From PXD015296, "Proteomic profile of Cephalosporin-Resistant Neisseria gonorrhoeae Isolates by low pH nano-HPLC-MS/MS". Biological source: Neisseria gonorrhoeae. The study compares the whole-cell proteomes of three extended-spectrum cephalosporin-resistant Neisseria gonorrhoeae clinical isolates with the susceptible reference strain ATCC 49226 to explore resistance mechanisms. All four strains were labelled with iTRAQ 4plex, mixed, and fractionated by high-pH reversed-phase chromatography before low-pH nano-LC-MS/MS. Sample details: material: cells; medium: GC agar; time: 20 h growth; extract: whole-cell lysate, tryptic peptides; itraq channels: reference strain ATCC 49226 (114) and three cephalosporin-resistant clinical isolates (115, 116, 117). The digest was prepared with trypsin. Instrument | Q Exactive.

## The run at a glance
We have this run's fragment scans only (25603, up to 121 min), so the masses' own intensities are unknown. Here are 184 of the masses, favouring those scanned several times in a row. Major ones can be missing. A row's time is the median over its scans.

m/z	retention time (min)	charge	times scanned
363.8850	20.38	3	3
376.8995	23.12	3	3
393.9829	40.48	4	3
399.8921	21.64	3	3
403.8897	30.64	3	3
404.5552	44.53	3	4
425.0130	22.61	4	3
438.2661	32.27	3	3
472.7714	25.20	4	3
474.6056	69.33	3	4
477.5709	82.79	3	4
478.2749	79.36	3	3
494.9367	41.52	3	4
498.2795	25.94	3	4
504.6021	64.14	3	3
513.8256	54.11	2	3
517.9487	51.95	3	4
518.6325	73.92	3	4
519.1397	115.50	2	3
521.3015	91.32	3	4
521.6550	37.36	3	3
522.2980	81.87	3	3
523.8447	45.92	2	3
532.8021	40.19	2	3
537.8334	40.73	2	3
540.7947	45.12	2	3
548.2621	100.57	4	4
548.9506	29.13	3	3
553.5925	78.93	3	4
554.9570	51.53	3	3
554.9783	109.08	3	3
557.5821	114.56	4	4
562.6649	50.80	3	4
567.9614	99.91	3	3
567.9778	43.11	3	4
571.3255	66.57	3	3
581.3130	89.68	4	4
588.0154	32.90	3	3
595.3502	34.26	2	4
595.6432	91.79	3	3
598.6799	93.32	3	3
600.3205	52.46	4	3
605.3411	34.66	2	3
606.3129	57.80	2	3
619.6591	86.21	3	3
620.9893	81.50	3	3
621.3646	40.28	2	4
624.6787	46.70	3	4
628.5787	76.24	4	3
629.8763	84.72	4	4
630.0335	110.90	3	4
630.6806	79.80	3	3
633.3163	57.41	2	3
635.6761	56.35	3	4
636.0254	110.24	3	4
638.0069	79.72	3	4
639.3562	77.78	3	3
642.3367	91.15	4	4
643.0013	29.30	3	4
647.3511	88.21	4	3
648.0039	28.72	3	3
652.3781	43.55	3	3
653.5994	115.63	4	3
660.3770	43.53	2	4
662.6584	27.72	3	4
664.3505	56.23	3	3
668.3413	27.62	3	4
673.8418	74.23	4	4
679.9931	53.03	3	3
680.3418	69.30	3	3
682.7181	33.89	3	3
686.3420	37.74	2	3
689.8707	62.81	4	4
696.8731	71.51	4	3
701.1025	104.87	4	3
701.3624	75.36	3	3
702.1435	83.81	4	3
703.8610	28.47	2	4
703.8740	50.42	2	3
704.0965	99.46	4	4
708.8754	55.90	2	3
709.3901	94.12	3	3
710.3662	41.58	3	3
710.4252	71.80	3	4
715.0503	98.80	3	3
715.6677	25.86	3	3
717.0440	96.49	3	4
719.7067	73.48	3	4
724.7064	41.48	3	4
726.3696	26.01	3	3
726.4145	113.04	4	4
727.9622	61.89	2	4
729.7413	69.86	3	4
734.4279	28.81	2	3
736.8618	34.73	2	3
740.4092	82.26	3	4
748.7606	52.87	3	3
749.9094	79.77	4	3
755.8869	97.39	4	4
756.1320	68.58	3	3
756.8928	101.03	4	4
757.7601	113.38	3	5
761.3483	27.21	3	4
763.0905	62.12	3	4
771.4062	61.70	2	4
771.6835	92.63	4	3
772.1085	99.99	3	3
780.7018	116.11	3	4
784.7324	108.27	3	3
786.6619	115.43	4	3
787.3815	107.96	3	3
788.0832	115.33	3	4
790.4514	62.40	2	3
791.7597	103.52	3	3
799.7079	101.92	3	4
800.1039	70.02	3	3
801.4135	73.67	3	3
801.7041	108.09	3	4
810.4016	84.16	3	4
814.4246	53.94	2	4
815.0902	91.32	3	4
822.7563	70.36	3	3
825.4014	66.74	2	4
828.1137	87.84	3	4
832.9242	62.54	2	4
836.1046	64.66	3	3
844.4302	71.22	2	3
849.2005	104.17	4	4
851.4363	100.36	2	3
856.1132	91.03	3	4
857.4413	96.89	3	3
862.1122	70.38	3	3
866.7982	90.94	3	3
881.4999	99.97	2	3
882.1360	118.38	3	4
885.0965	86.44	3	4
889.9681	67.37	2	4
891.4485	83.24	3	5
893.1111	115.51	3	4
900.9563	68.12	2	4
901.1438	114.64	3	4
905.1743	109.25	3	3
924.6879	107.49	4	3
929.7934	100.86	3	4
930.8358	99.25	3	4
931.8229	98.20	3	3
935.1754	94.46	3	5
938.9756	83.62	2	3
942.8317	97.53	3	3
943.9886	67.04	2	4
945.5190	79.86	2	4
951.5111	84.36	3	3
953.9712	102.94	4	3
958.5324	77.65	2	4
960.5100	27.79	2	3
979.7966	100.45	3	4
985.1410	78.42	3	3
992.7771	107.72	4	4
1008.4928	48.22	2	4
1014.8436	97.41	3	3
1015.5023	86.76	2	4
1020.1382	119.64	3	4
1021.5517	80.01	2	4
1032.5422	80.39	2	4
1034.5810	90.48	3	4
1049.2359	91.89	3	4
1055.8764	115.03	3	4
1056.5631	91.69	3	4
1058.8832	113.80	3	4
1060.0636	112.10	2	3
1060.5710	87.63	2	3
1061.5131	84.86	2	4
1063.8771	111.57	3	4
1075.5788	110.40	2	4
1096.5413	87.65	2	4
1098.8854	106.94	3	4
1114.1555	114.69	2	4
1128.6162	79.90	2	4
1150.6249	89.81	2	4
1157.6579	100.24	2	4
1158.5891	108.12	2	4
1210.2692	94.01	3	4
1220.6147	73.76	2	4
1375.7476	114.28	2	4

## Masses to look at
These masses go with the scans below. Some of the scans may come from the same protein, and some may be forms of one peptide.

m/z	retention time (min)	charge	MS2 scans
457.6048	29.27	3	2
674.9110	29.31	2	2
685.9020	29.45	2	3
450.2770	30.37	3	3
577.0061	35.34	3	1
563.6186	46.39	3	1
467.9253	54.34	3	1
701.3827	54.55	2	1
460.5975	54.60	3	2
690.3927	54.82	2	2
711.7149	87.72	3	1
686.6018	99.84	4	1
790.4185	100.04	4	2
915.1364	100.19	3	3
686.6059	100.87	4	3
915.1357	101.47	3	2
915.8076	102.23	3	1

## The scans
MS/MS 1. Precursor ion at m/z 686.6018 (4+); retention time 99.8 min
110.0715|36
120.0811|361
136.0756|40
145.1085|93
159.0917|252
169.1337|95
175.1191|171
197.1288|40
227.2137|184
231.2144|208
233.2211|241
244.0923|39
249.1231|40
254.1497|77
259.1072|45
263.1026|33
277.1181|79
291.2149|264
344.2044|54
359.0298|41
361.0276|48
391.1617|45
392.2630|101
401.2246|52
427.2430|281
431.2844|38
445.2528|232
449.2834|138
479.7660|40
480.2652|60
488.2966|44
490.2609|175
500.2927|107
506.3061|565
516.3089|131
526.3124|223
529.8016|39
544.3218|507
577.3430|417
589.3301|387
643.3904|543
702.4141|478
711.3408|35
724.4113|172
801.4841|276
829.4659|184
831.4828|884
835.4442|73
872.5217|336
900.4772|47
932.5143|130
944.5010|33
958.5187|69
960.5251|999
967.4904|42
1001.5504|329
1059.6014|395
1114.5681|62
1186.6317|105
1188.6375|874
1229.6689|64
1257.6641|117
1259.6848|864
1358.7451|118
Ions assigned:
  291.2149 y1
  392.2630 y2
  449.2834 y3
  506.3061 y4
  577.3430 y5
  724.4113 y6
  967.4904 y8
  1114.5681 y9
  344.2044 b3
  445.2528 b4
  544.3218 b5
  643.3904 b6
  829.4659 b7
  944.5010 b8
  488.2966 y4-H2O
  835.4442 y7-NH3
  427.2430 b4-H2O
  526.3124 b5-H2O
  254.1497 int GPV
  391.1617 int FDQ
  120.0811 immonium F
  159.0917 immonium W
  145.1085 intact tag
Plausible peptides:
1. [iTRAQ4plex]-AAGTVVWN[Deamidated]GPVGVFEFDQFAGGTK[iTRAQ4plex]: 0.90
Source protein: Phosphoglycerate kinase (pgk, Q5F5K5)

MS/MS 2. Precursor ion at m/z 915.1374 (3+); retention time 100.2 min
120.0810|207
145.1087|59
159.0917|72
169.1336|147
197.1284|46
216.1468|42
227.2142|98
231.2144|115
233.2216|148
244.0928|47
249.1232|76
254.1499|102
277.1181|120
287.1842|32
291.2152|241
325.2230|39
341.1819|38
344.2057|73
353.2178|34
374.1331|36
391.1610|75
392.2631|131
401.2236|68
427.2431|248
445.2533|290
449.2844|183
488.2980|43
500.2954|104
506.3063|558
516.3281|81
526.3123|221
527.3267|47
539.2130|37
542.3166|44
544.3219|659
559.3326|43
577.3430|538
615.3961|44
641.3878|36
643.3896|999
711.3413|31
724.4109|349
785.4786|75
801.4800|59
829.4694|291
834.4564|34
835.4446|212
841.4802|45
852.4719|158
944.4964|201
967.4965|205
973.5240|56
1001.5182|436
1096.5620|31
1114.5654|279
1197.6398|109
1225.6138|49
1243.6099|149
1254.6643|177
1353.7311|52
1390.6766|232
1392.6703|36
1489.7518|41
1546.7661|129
Same neutral mass as scan 1, in a different charge state and at about the same time. Recurring here: that scan's y1, y2, y3, y4, y5, y6, y8 and y9.
Ions assigned:
  291.2152 y1
  392.2631 y2
  449.2844 y3
  506.3063 y4
  577.3430 y5
  724.4109 y6
  852.4719 y7
  967.4965 y8
  1114.5654 y9
  1243.6099 y10
  1390.6766 y11
  1489.7518 y12
  1546.7661 y13
  216.1468 b1
  287.1842 b2
  344.2057 b3
  445.2533 b4
  544.3219 b5
  643.3896 b6
  829.4694 b7
  944.4964 b8
  1001.5182 b9
  1197.6398 b11
  1254.6643 b12
  1353.7311 b13
  488.2980 y4-H2O
  559.3326 y5-H2O
  834.4564 y7-H2O
  835.4446 y7-NH3
  1096.5620 y9-H2O
  427.2431 b4-H2O
  526.3123 b5-H2O
  516.3281 a5
  615.3961 a6
  801.4800 a7
  973.5240 a9
  169.1336 int PV-CO
  197.1284 int PV
  244.0928 int DQ
  249.1232 int FE-CO
  254.1499 int GPV
  277.1181 int FE
  353.2178 int PVGV
  391.1610 int FDQ
  539.2130 int FEFD
  120.0810 immonium F
  159.0917 immonium W
  145.1087 intact tag
Plausible peptides:
1. [iTRAQ4plex]-AAGTVVWN[Deamidated]GPVGVFEFDQFAGGTK[iTRAQ4plex]: 0.99
Source protein: Phosphoglycerate kinase (pgk, Q5F5K5)

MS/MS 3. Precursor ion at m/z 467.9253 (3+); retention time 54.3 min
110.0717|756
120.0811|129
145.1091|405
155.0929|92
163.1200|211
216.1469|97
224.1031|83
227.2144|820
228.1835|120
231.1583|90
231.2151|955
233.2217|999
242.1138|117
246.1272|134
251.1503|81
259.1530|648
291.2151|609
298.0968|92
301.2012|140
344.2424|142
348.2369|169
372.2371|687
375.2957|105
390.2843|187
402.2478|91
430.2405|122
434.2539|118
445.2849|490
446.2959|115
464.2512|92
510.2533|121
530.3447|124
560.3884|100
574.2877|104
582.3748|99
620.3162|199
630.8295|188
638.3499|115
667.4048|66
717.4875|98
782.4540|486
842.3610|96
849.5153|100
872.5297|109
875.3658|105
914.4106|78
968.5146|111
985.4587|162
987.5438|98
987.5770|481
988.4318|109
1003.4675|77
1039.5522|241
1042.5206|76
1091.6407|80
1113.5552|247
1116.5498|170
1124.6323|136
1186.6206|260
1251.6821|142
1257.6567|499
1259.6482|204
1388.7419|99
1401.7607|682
Ions assigned:
  291.2151 y1
  390.2843 y2
  560.3884 y4
  782.4540 y6
  968.5146 y8
  1039.5522 y9
  1186.6206 y10
  216.1469 b1
  434.2539 b3
  620.3162 b5
  1401.7607 precursor
  120.0811 immonium F
  145.1091 intact tag
Plausible peptides:
1. [iTRAQ4plex]-AFAADAEAVVK[iTRAQ4plex] plus a sodium ion in place of a proton (+21.982 Da), site not determined: 0.90
Source protein: Phosphoglycerate kinase (pgk, Q5F5K5)

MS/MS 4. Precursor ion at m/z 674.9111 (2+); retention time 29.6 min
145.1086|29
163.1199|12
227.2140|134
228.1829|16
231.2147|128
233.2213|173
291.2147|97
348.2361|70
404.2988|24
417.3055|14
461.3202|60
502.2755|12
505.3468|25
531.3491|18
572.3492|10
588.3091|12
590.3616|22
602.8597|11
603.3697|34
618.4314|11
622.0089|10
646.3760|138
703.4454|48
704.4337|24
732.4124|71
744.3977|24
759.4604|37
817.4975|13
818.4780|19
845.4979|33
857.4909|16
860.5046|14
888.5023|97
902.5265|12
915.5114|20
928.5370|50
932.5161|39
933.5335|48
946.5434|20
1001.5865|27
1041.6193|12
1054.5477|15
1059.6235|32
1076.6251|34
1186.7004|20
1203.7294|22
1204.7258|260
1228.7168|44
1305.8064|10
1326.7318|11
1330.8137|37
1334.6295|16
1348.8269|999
Ions assigned:
  291.2147 y1
  348.2361 y2
  461.3202 y3
  590.3616 y4
  703.4454 y5
  818.4780 y6
  932.5161 y7
  417.3055 b1
  531.3491 b2
  646.3760 b3
  759.4604 b4
  888.5023 b5
  1001.5865 b6
  572.3492 y4-H2O
  860.5046 a5
  145.1086 intact tag
Plausible peptides:
1. [iTRAQ4plex]-K[iTRAQ4plex]NDLELGK[iTRAQ4plex]: 0.99
Source protein: Phosphoglycerate kinase (pgk, Q5F5K5)
Likely co-fragmented peptide: [iTRAQ4plex]-K[iTRAQ4plex]GEEITIK[iTRAQ4plex] (2+), giving y2 404.2988, y3 505.3468, b3 603.3697, y4 618.4314, b4 732.4124, b5 845.4979, y7 933.5335, b6 946.5434, b7 1059.6235

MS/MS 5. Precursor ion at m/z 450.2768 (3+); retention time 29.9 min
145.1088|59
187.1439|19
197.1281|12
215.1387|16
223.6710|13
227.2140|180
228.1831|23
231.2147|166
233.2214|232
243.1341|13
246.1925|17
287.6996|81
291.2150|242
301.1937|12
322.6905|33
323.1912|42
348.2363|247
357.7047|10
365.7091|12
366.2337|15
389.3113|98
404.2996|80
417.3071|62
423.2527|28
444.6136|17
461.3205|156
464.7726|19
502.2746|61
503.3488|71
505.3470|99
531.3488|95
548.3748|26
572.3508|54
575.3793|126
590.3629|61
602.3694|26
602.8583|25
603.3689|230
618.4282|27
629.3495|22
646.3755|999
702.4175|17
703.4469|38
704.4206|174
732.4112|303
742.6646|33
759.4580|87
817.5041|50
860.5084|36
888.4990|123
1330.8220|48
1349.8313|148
Same neutral mass as scan 4, at another charge and at about the same time. Recurring here: that scan's b3, b4, b5, y1, y2, y3, y4 and y5.
Ions assigned:
  291.2150 y1
  348.2363 y2
  461.3205 y3
  590.3629 y4
  703.4469 y5
  417.3071 b1
  531.3488 b2
  646.3755 b3
  759.4580 b4
  888.4990 b5
  572.3508 y4-H2O
  629.3495 b3-NH3
  389.3113 a1
  503.3488 a2
  860.5084 a5
  215.1387 int LE-CO
  243.1341 int LE
  145.1088 intact tag
Plausible peptides:
1. [iTRAQ4plex]-K[iTRAQ4plex]NDLELGK[iTRAQ4plex]: 0.99
Source protein: Phosphoglycerate kinase (pgk, Q5F5K5)

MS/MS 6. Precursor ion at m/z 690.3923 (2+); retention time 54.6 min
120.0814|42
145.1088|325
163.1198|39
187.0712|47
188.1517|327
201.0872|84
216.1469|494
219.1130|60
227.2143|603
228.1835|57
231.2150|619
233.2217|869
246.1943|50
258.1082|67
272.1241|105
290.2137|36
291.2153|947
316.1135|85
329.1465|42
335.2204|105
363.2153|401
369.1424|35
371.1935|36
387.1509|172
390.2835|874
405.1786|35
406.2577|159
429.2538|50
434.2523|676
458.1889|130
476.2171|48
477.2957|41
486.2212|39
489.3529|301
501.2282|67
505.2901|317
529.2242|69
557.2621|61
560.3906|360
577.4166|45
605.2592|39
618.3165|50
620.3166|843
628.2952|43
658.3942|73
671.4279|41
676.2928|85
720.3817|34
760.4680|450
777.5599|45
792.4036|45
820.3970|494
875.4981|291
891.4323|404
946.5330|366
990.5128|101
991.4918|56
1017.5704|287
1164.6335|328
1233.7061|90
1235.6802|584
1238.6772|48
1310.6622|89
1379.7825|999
Against scan 3, this peptide measures about 21.98 Da lighter. The peaks in common include that scan's b1, b3, b5, y1, y2 and y4. Shifted by that mass: scan 3's y6 to 760.4680, y8 to 946.5330, y9 to 1017.5704, y10 to 1164.6335.
Ions assigned:
  291.2153 y1
  390.2835 y2
  489.3529 y3
  560.3906 y4
  760.4680 y6
  875.4981 y7
  946.5330 y8
  1017.5704 y9
  1164.6335 y10
  216.1469 b1
  363.2153 b2
  434.2523 b3
  505.2901 b4
  620.3166 b5
  820.3970 b7
  891.4323 b8
  671.4279 y5-H2O
  188.1517 a1
  335.2204 a2
  406.2577 a3
  477.2957 a4
  792.4036 a7
  1379.7825 precursor
  187.0712 int AD
  201.0872 int AE
  219.1130 int FA
  258.1082 int AAD
  272.1241 int AEA
  316.1135 int DAE
  329.1465 int AADA
  371.1935 int AEAV
  387.1509 int ADAE
  405.1786 int FAAD
  120.0814 immonium F
  145.1088 intact tag
Plausible peptides:
1. [iTRAQ4plex]-AFAADAEAVVK[iTRAQ4plex]: 0.99
Source protein: Phosphoglycerate kinase (pgk, Q5F5K5)

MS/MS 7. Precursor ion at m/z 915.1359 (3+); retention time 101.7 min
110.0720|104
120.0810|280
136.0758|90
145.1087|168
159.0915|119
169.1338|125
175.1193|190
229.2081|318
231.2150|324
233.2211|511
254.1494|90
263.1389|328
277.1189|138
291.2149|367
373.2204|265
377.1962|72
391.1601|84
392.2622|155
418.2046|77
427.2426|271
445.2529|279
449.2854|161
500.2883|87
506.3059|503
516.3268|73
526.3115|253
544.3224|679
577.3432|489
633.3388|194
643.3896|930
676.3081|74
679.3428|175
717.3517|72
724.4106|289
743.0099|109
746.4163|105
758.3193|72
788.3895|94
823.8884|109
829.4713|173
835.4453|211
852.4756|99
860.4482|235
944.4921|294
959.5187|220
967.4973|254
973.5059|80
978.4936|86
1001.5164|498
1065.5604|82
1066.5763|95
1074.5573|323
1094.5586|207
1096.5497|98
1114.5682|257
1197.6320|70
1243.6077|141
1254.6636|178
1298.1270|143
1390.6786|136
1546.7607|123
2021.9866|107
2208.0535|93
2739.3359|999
Same precursor as scan 2, but 2 min later. Shared peaks include that scan's y5, y6, y7, y8, y9, y10, y11 and y13.
Ions assigned:
  291.2149 y1
  392.2622 y2
  449.2854 y3
  506.3059 y4
  577.3432 y5
  724.4106 y6
  852.4756 y7
  967.4973 y8
  1114.5682 y9
  1243.6077 y10
  1390.6786 y11
  1546.7607 y13
  445.2529 b4
  544.3224 b5
  643.3896 b6
  829.4713 b7
  944.4921 b8
  1001.5164 b9
  1197.6320 b11
  1254.6636 b12
  835.4453 y7-NH3
  1096.5497 y9-H2O
  427.2426 b4-H2O
  526.3115 b5-H2O
  516.3268 a5
  254.1494 int GPV
  277.1189 int FE
  391.1601 int FDQ
  500.2883 int PVGVF
  120.0810 immonium F
  159.0915 immonium W
  145.1087 intact tag
Plausible peptides:
1. [iTRAQ4plex]-AAGTVVWN[Deamidated]GPVGVFEFDQFAGGTK[iTRAQ4plex]: 0.99
Source protein: Phosphoglycerate kinase (pgk, Q5F5K5)

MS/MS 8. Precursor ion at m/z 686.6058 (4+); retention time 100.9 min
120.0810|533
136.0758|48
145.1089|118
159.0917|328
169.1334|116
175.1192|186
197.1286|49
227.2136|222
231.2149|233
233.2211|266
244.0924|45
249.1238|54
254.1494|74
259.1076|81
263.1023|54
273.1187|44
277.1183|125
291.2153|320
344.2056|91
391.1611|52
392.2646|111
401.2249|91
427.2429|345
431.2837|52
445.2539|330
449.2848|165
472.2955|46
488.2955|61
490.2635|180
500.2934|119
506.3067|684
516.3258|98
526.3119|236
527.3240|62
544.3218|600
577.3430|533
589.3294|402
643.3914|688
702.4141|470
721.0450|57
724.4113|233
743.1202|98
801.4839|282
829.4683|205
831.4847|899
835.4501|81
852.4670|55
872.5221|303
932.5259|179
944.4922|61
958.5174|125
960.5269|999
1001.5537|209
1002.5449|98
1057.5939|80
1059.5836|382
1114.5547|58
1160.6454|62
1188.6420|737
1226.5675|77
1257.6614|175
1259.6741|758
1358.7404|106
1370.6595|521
Same neutral mass as scan 2, in a different charge state. Recurring here: scan 2's b8, y1, y2, y3, y4, y5, y6 and y7.
Ions assigned:
  291.2153 y1
  392.2646 y2
  449.2848 y3
  506.3067 y4
  577.3430 y5
  724.4113 y6
  852.4670 y7
  344.2056 b3
  445.2539 b4
  544.3218 b5
  643.3914 b6
  829.4683 b7
  944.4922 b8
  488.2955 y4-H2O
  835.4501 y7-NH3
  427.2429 b4-H2O
  526.3119 b5-H2O
  516.3258 a5
  254.1494 int GPV
  391.1611 int FDQ
  120.0810 immonium F
  159.0917 immonium W
  145.1089 intact tag
Plausible peptides:
1. [iTRAQ4plex]-AAGTVVWN[Deamidated]GPVGVFEFDQFAGGTK[iTRAQ4plex]: 0.90
Source protein: Phosphoglycerate kinase (pgk, Q5F5K5)

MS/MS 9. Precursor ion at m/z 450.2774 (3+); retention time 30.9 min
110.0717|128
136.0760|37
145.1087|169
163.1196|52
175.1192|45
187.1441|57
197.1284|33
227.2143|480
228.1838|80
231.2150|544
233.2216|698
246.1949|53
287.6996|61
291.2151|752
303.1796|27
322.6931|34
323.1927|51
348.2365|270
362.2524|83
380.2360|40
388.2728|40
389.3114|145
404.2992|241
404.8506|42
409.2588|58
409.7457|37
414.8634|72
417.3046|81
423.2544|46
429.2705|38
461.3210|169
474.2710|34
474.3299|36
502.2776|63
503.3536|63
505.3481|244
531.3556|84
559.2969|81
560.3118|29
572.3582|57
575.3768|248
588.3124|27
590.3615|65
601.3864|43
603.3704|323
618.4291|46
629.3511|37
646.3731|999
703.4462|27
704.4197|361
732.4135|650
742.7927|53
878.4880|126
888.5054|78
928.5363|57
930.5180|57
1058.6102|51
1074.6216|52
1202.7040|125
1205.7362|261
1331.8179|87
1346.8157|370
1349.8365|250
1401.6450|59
The same precursor as scan 5. Shared peaks include that scan's b2, b3, b5, y1, y2, y3, y4 and y5.
Ions assigned:
  291.2151 y1
  348.2365 y2
  461.3210 y3
  590.3615 y4
  703.4462 y5
  409.7457 y6++
  417.3046 b1
  531.3556 b2
  646.3731 b3
  380.2360 b4++
  888.5054 b5
  1058.6102 b7
  572.3582 y4-H2O
  629.3511 b3-NH3
  389.3114 a1
  503.3536 a2
  145.1087 intact tag
Plausible peptides:
1. [iTRAQ4plex]-K[iTRAQ4plex]NDLELGK[iTRAQ4plex]: 0.99
Source protein: Phosphoglycerate kinase (pgk, Q5F5K5)

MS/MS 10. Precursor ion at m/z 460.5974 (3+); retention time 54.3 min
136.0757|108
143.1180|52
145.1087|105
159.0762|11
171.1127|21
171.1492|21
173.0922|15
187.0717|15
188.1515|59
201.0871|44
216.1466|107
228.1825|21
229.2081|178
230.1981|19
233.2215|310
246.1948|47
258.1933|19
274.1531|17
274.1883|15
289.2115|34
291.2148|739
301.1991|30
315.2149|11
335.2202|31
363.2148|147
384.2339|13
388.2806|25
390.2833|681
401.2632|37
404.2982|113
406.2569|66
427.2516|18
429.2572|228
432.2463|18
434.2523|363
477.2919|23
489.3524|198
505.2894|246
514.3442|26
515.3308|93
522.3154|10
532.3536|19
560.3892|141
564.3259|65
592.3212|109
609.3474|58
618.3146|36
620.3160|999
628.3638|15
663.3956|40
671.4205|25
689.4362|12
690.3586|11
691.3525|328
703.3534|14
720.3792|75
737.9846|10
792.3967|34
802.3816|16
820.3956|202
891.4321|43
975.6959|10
The same neutral mass as scan 6, in a different charge state and at about the same time. Recurring here: that scan's b4, b5, b7, b8, y1, y2, y3 and y4.
Ions assigned:
  291.2148 y1
  390.2833 y2
  489.3524 y3
  560.3892 y4
  689.4362 y5
  216.1466 b1
  363.2148 b2
  434.2523 b3
  505.2894 b4
  620.3160 b5
  691.3525 b6
  820.3956 b7
  891.4321 b8
  274.1883 y1-NH3
  671.4205 y5-H2O
  802.3816 b7-H2O
  188.1515 a1
  335.2202 a2
  406.2569 a3
  477.2919 a4
  792.3967 a7
  143.1180 int AV-CO
  159.0762 int AD-CO
  171.1127 int AV
  173.0922 int AE-CO
  187.0717 int AD
  201.0871 int AE
  145.1087 intact tag
Plausible peptides:
1. [iTRAQ4plex]-AFAADAEAVVK[iTRAQ4plex]: 0.99
Source protein: Phosphoglycerate kinase (pgk, Q5F5K5)
Likely co-fragmented peptide: [iTRAQ4plex]-LGNYQMQLK[iTRAQ4plex] (3+), giving b2 315.2149, y2 404.2982, b3 429.2572, y3 532.3536, b4 592.3212, y4 663.3956, b5 720.3792

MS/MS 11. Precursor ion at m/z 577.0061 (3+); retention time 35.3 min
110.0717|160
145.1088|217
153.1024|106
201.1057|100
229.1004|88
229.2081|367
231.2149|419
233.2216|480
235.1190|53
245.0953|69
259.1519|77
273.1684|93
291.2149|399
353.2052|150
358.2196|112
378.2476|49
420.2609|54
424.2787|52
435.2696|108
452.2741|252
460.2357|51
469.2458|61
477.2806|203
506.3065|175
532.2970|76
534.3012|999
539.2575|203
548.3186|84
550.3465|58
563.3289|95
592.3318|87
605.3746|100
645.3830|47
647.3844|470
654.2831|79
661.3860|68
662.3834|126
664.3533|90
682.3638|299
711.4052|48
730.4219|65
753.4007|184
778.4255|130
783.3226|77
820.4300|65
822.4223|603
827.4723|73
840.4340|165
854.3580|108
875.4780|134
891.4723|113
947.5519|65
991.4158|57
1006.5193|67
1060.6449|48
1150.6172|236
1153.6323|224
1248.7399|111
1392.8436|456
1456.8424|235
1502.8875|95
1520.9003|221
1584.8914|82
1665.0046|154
Ions assigned:
  291.2149 y1
  378.2476 y2
  435.2696 y3
  506.3065 y4
  605.3746 y5
  1456.8424 y13
  273.1684 b1
  1392.8436 y13-CH4SO
  947.5519 b8-CH4SO
  1060.6449 b9-CH4SO
  145.1088 intact tag
Plausible peptides:
1. [iTRAQ4plex]-QPARPM[Oxidation]VAIVAGSK[iTRAQ4plex]: 0.90
Source protein: Phosphoglycerate kinase (pgk, Q5F5K5)

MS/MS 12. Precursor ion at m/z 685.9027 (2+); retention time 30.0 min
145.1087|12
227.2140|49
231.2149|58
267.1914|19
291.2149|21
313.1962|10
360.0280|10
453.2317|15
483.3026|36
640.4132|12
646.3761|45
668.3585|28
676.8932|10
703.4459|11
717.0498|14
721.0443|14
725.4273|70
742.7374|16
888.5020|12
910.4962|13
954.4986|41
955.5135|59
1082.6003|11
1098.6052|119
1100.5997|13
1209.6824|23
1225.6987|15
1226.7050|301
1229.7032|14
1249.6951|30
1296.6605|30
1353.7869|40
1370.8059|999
Ions assigned: no ion series assigned
Plausible peptides: unassigned

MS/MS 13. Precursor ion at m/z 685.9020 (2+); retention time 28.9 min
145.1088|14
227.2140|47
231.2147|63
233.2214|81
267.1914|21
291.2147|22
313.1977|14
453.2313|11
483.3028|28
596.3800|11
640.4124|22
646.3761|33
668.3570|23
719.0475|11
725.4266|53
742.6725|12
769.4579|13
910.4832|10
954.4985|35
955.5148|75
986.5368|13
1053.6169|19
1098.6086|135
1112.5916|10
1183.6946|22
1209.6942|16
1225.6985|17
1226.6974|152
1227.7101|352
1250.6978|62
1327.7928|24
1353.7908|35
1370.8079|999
Ions assigned:
  291.2147 y1
  725.4266 y5
  954.4985 y7
  646.3761 b3
  910.4832 b5
  145.1088 intact tag
Plausible peptides:
1. [iTRAQ4plex]-K[iTRAQ4plex]NDLELGK[iTRAQ4plex], carrying a sodium ion in place of a proton (+21.982 Da) at an undetermined site: 0.40
Source protein: Phosphoglycerate kinase (pgk, Q5F5K5), if the peptide is right

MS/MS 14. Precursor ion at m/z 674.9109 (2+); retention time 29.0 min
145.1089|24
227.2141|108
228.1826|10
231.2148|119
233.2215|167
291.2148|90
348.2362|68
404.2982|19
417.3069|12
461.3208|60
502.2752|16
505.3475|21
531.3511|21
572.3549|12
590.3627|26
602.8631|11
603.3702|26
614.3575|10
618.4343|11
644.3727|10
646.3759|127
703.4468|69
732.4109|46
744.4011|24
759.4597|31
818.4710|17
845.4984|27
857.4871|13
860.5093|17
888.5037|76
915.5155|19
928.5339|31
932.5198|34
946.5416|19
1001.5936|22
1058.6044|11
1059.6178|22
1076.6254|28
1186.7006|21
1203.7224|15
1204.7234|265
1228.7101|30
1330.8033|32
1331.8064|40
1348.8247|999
The same precursor as scan 4. Shared peaks include that scan's b6, y1, y2, y3, y4, y5, y6 and y7.
Ions assigned:
  291.2148 y1
  348.2362 y2
  461.3208 y3
  590.3627 y4
  703.4468 y5
  818.4710 y6
  932.5198 y7
  417.3069 b1
  531.3511 b2
  646.3759 b3
  759.4597 b4
  888.5037 b5
  1001.5936 b6
  1058.6044 b7
  572.3549 y4-H2O
  860.5093 a5
  1348.8247 precursor
  145.1089 intact tag
Plausible peptides:
1. [iTRAQ4plex]-K[iTRAQ4plex]NDLELGK[iTRAQ4plex]: 0.99
Source protein: Phosphoglycerate kinase (pgk, Q5F5K5)
Likely co-fragmented peptide: [iTRAQ4plex]-K[iTRAQ4plex]GEEITIK[iTRAQ4plex] (2+), giving y2 404.2982, y3 505.3475, b3 603.3702, y4 618.4343, b4 732.4109, b5 845.4984, b6 946.5416

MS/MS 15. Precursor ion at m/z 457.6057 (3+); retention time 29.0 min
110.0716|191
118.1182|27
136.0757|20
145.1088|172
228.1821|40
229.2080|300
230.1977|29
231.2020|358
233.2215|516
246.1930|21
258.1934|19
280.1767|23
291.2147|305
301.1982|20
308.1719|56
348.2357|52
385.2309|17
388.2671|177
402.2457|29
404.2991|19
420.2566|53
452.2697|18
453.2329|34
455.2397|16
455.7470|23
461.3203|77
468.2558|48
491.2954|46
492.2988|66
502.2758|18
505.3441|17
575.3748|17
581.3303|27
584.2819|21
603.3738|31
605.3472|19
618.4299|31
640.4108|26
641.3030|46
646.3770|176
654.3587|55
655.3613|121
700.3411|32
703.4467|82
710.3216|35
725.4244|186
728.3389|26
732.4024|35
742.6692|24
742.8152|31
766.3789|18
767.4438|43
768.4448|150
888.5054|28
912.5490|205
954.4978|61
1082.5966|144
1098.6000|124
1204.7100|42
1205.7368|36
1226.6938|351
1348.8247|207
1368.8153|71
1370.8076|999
Ions assigned:
  291.2147 y1
  348.2357 y2
  461.3203 y3
  725.4244 y5
  954.4978 y7
  646.3770 b3
  455.7470 b5++
  145.1088 intact tag
Plausible peptides:
1. [iTRAQ4plex]-K[iTRAQ4plex]NDLELGK[iTRAQ4plex] with a sodium ion in place of a proton (+21.982 Da); the site is not settled: 0.40
Source protein: Phosphoglycerate kinase (pgk, Q5F5K5), if the peptide is right

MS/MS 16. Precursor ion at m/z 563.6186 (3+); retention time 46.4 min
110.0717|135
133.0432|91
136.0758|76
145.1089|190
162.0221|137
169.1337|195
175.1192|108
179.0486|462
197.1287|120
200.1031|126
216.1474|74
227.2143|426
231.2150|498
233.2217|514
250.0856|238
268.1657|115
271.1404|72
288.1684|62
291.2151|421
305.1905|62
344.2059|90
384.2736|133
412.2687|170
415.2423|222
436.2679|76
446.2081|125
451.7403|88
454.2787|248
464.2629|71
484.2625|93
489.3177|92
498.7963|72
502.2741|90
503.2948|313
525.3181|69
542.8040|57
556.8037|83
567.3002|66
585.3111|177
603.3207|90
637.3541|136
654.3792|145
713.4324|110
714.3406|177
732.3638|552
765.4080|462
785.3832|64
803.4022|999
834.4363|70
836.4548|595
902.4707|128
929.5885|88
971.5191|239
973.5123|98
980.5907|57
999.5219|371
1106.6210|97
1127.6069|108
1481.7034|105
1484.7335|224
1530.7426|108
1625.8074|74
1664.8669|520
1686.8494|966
Ions assigned:
  179.0486 y1
  250.0856 y2
  446.2081 y4
  216.1474 b1
  344.2059 b2
  415.2423 b3
  502.2741 b4
  603.3207 b5
  732.3638 b6
  803.4022 b7
  902.4707 b8
  973.5123 b9
  484.2625 b4-H2O
  585.3111 b5-H2O
  268.1657 int APV
  271.1404 int AQA
  133.0432 immonium C(cam)
  145.1089 intact tag
Plausible peptides:
1. [iTRAQ4plex]-AQASTEAVAQAAPVAC[Carbamidomethyl]: 0.99
Source protein: Phosphoglycerate kinase (pgk, Q5F5K5)

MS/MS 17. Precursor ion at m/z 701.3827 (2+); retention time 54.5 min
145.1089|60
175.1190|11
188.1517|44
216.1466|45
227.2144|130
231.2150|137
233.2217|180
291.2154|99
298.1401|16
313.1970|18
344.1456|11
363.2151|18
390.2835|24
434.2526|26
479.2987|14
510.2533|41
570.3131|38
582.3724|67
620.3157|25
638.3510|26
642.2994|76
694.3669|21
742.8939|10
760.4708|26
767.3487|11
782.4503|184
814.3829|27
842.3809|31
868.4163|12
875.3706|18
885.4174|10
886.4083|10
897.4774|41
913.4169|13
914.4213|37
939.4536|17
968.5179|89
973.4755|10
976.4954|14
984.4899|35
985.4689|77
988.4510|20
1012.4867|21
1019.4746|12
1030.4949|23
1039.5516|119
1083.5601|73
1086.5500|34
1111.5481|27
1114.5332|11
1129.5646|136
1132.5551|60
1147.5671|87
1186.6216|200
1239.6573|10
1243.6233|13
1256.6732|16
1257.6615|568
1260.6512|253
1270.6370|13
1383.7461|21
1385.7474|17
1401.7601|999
The same neutral mass as scan 3, in a different charge state and at about the same time. Recurring here: scan 3's b3, b5, y1, y2, y6, y8, y9 and y10.
Ions assigned:
  291.2154 y1
  390.2835 y2
  782.4503 y6
  897.4774 y7
  968.5179 y8
  1039.5516 y9
  1186.6216 y10
  216.1466 b1
  363.2151 b2
  434.2526 b3
  620.3157 b5
  842.3809 b7
  913.4169 b8
  1012.4867 b9
  1111.5481 b10
  188.1517 a1
  814.3829 a7
  885.4174 a8
  984.4899 a9
  1083.5601 a10
  1401.7601 precursor
  145.1089 intact tag
Plausible peptides:
1. [iTRAQ4plex]-AFAADAEAVVK[iTRAQ4plex] plus a sodium ion in place of a proton (+21.982 Da), site not determined: 0.90
Source protein: Phosphoglycerate kinase (pgk, Q5F5K5)

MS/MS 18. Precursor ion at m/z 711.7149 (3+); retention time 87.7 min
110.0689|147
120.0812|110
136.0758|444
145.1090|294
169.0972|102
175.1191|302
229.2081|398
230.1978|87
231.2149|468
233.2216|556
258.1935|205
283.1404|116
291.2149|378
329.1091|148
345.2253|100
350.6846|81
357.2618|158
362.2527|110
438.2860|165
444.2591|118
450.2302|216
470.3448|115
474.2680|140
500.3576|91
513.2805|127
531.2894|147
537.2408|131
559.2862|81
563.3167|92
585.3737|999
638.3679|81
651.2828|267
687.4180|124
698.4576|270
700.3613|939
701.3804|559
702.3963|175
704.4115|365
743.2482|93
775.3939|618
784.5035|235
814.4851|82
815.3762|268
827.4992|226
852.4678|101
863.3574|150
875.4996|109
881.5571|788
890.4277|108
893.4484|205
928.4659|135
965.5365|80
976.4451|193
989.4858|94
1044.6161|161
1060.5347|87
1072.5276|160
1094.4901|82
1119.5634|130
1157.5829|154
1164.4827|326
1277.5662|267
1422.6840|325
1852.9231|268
Ions assigned: no ion series assigned
Plausible peptides: not identified

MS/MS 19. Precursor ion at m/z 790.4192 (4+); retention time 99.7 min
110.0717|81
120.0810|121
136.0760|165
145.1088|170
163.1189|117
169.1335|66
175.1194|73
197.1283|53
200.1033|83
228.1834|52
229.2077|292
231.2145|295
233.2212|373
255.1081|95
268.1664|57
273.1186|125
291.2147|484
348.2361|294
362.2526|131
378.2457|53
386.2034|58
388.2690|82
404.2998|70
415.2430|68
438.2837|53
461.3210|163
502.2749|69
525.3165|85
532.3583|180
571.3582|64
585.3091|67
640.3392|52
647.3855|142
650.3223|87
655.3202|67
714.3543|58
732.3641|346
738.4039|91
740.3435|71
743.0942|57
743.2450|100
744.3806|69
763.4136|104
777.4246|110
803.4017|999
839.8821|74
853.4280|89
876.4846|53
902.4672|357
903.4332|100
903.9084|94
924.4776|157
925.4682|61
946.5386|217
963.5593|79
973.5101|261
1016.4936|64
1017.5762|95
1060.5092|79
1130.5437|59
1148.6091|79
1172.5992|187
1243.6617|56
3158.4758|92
Relative to scan 16, this peptide measures about 1469.81 Da heavier. Shared peaks include scan 16's b3, b4, b6, b7, b8 and b9.
Ions assigned:
  291.2147 y1
  348.2361 y2
  461.3210 y3
  532.3583 y4
  647.3855 y5
  946.5386 y8
  1017.5762 y9
  1148.6091 y10
  415.2430 b3
  502.2749 b4
  732.3641 b6
  803.4017 b7
  902.4672 b8
  973.5101 b9
  1172.5992 b11
  585.3091 b5-H2O
  714.3543 b6-H2O
  169.1335 int PV-CO
  197.1283 int PV
  200.1033 int QA
  268.1664 int APV
  145.1088 intact tag
Plausible peptides:
1. [iTRAQ4plex]-AQASTEAVAQAAPVAC[Carbamidomethyl]AGVLMAGELDALGK[iTRAQ4plex]: 0.99
Source protein: Phosphoglycerate kinase (pgk, Q5F5K5)

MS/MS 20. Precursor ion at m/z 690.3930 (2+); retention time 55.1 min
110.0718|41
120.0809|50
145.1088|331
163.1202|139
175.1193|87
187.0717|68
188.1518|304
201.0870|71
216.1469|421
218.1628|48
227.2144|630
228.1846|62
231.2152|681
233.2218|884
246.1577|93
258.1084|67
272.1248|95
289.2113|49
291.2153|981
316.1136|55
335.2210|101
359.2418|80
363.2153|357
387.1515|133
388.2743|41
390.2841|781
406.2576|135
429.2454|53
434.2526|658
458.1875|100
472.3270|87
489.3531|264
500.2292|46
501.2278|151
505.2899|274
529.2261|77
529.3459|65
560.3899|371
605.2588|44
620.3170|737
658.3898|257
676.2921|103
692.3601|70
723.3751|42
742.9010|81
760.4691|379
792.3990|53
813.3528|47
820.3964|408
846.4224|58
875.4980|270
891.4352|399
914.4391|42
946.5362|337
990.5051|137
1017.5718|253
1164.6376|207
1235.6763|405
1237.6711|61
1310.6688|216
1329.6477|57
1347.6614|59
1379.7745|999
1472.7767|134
The same neutral mass as scan 10, in a different charge state. Shared peaks include that scan's b4, b5, b7, b8, y1, y2, y3 and y4.
Ions assigned:
  291.2153 y1
  390.2841 y2
  489.3531 y3
  560.3899 y4
  760.4691 y6
  875.4980 y7
  946.5362 y8
  1017.5718 y9
  1164.6376 y10
  216.1469 b1
  363.2153 b2
  434.2526 b3
  505.2899 b4
  620.3170 b5
  820.3964 b7
  891.4352 b8
  990.5051 b9
  472.3270 y3-NH3
  429.2454 y7-H2O++
  188.1518 a1
  335.2210 a2
  406.2576 a3
  792.3990 a7
  1379.7745 precursor
  187.0717 int AD
  201.0870 int AE
  258.1084 int AAD
  272.1248 int AEA
  316.1136 int DAE
  387.1515 int ADAE
  120.0809 immonium F
  145.1088 intact tag
Plausible peptides:
1. [iTRAQ4plex]-AFAADAEAVVK[iTRAQ4plex]: 0.99
Source protein: Phosphoglycerate kinase (pgk, Q5F5K5)

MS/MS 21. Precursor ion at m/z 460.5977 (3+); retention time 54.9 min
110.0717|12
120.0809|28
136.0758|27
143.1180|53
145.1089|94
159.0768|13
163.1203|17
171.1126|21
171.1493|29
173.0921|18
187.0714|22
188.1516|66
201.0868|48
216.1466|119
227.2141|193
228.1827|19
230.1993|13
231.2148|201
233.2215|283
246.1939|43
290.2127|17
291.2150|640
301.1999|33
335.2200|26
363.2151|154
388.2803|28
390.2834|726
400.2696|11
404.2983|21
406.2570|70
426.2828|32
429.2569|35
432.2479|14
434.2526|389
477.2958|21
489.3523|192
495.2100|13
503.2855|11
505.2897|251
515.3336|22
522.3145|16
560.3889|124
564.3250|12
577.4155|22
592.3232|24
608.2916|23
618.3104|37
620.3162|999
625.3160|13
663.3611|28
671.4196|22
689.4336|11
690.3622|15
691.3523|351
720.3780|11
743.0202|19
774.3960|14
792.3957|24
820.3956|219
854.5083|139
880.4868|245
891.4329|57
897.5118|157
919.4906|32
The same neutral mass as scan 20, in a different charge state and at about the same time. Recurring here: that scan's b4, b5, b7, b8, y1, y2, y3 and y4.
Ions assigned:
  291.2150 y1
  390.2834 y2
  489.3523 y3
  560.3889 y4
  689.4336 y5
  216.1466 b1
  363.2151 b2
  434.2526 b3
  505.2897 b4
  620.3162 b5
  691.3523 b6
  820.3956 b7
  891.4329 b8
  671.4196 y5-H2O
  188.1516 a1
  335.2200 a2
  406.2570 a3
  477.2958 a4
  592.3232 a5
  663.3611 a6
  792.3957 a7
  143.1180 int AV-CO
  159.0768 int AD-CO
  171.1126 int AV
  173.0921 int AE-CO
  187.0714 int AD
  201.0868 int AE
  120.0809 immonium F
  145.1089 intact tag
Plausible peptides:
1. [iTRAQ4plex]-AFAADAEAVVK[iTRAQ4plex]: 0.99
Source protein: Phosphoglycerate kinase (pgk, Q5F5K5)

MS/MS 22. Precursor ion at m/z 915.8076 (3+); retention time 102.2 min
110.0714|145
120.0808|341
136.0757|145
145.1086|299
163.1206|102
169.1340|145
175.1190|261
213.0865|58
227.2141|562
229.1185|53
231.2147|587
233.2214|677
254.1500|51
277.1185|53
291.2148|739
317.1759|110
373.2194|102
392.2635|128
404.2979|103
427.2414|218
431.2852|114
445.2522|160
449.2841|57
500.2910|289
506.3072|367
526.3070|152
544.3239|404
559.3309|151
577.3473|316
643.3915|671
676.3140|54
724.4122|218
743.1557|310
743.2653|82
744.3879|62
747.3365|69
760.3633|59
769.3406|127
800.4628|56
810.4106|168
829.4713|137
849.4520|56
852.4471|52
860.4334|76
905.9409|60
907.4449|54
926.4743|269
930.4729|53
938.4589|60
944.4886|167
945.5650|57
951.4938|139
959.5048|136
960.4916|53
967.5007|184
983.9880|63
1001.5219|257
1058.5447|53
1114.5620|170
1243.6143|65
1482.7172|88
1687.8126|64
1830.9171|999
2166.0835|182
Ions assigned:
  291.2148 y1
  392.2635 y2
  449.2841 y3
  506.3072 y4
  577.3473 y5
  724.4122 y6
  967.5007 y8
  1114.5620 y9
  1243.6143 y10
  445.2522 b4
  544.3239 b5
  643.3915 b6
  829.4713 b7
  944.4886 b8
  1001.5219 b9
  559.3309 y5-H2O
  427.2414 b4-H2O
  526.3070 b5-H2O
  254.1500 int GPV
  277.1185 int FE
  500.2910 int PVGVF
  120.0808 immonium F
  145.1086 intact tag
Plausible peptides:
1. [iTRAQ4plex]-AAGTVVWN[Deamidated]GPVGVFEFDQFAGGTK[iTRAQ4plex] via the M+2 peak: 0.90
Source protein: Phosphoglycerate kinase (pgk, Q5F5K5)

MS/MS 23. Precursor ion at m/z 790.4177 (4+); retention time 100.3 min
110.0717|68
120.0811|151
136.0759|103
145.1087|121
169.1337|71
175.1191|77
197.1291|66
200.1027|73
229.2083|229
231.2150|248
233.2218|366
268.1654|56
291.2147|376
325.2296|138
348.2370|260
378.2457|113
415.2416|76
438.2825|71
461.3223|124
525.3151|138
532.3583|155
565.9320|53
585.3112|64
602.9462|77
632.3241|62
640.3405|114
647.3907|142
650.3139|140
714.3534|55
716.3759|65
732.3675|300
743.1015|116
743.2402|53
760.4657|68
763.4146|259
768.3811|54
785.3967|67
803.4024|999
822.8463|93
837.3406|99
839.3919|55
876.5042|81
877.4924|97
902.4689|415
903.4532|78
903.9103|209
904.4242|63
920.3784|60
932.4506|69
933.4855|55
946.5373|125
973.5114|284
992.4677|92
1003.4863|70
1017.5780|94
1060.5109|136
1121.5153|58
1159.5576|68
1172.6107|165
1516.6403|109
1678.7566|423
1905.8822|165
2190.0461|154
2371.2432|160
The same precursor as scan 19. The peaks in common include scan 19's b11, y1, y2, y3, y4, y5, y8 and y9.
Ions assigned:
  291.2147 y1
  348.2370 y2
  461.3223 y3
  532.3583 y4
  647.3907 y5
  760.4657 y6
  946.5373 y8
  1017.5780 y9
  415.2416 b3
  732.3675 b6
  803.4024 b7
  902.4689 b8
  973.5114 b9
  1172.6107 b11
  585.3112 b5-H2O
  714.3534 b6-H2O
  785.3967 b7-H2O
  169.1337 int PV-CO
  197.1291 int PV
  200.1027 int QA
  268.1654 int APV
  145.1087 intact tag
Plausible peptides:
1. [iTRAQ4plex]-AQASTEAVAQAAPVAC[Carbamidomethyl]AGVLMAGELDALGK[iTRAQ4plex]: 0.90
Source protein: Phosphoglycerate kinase (pgk, Q5F5K5)

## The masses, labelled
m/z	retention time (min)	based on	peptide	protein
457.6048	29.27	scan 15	[iTRAQ4plex]-K[iTRAQ4plex]NDLELGK[iTRAQ4plex] with a sodium ion in place of a proton (+21.982 Da); the site is not settled (only a guess)	pgk, if the peptide is right
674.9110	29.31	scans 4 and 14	[iTRAQ4plex]-K[iTRAQ4plex]NDLELGK[iTRAQ4plex]	pgk
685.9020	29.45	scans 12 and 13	[iTRAQ4plex]-K[iTRAQ4plex]NDLELGK[iTRAQ4plex] with a sodium ion in place of a proton (+21.982 Da) (unlocalised) (only a guess)	pgk, if the peptide is right
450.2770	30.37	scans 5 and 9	[iTRAQ4plex]-K[iTRAQ4plex]NDLELGK[iTRAQ4plex]	pgk
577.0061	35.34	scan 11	[iTRAQ4plex]-QPARPM[Oxidation]VAIVAGSK[iTRAQ4plex]	pgk
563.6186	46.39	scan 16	[iTRAQ4plex]-AQASTEAVAQAAPVAC[Carbamidomethyl]	pgk
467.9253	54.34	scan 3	[iTRAQ4plex]-AFAADAEAVVK[iTRAQ4plex] with a sodium ion in place of a proton (+21.982 Da); the site is not settled	pgk
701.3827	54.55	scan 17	[iTRAQ4plex]-AFAADAEAVVK[iTRAQ4plex] with a sodium ion in place of a proton (+21.982 Da); the site is not settled	pgk
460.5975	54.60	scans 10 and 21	[iTRAQ4plex]-AFAADAEAVVK[iTRAQ4plex]	pgk
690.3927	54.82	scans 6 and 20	[iTRAQ4plex]-AFAADAEAVVK[iTRAQ4plex]	pgk
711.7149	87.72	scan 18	unknown	-
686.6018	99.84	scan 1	[iTRAQ4plex]-AAGTVVWN[Deamidated]GPVGVFEFDQFAGGTK[iTRAQ4plex]	pgk
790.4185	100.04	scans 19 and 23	[iTRAQ4plex]-AQASTEAVAQAAPVAC[Carbamidomethyl]AGVLMAGELDALGK[iTRAQ4plex]	pgk
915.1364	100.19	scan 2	[iTRAQ4plex]-AAGTVVWN[Deamidated]GPVGVFEFDQFAGGTK[iTRAQ4plex]	pgk
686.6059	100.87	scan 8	[iTRAQ4plex]-AAGTVVWN[Deamidated]GPVGVFEFDQFAGGTK[iTRAQ4plex]	pgk
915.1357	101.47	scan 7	[iTRAQ4plex]-AAGTVVWN[Deamidated]GPVGVFEFDQFAGGTK[iTRAQ4plex]	pgk
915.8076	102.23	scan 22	[iTRAQ4plex]-AAGTVVWN[Deamidated]GPVGVFEFDQFAGGTK[iTRAQ4plex] via the M+2 peak	pgk

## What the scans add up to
- Scans 1, 2, 3, 4, 5, 6, 7, 8, 9, 10, 11, 14, 16, 17, 19, 20, 21, 22 and 23: 6 peptides of Phosphoglycerate kinase (pgk, Q5F5K5). These scans cover residues 121-128, 148-177, 181-194, 268-278 and 306-329 of its 397 residues. Scans 13 and 15 may belong here too.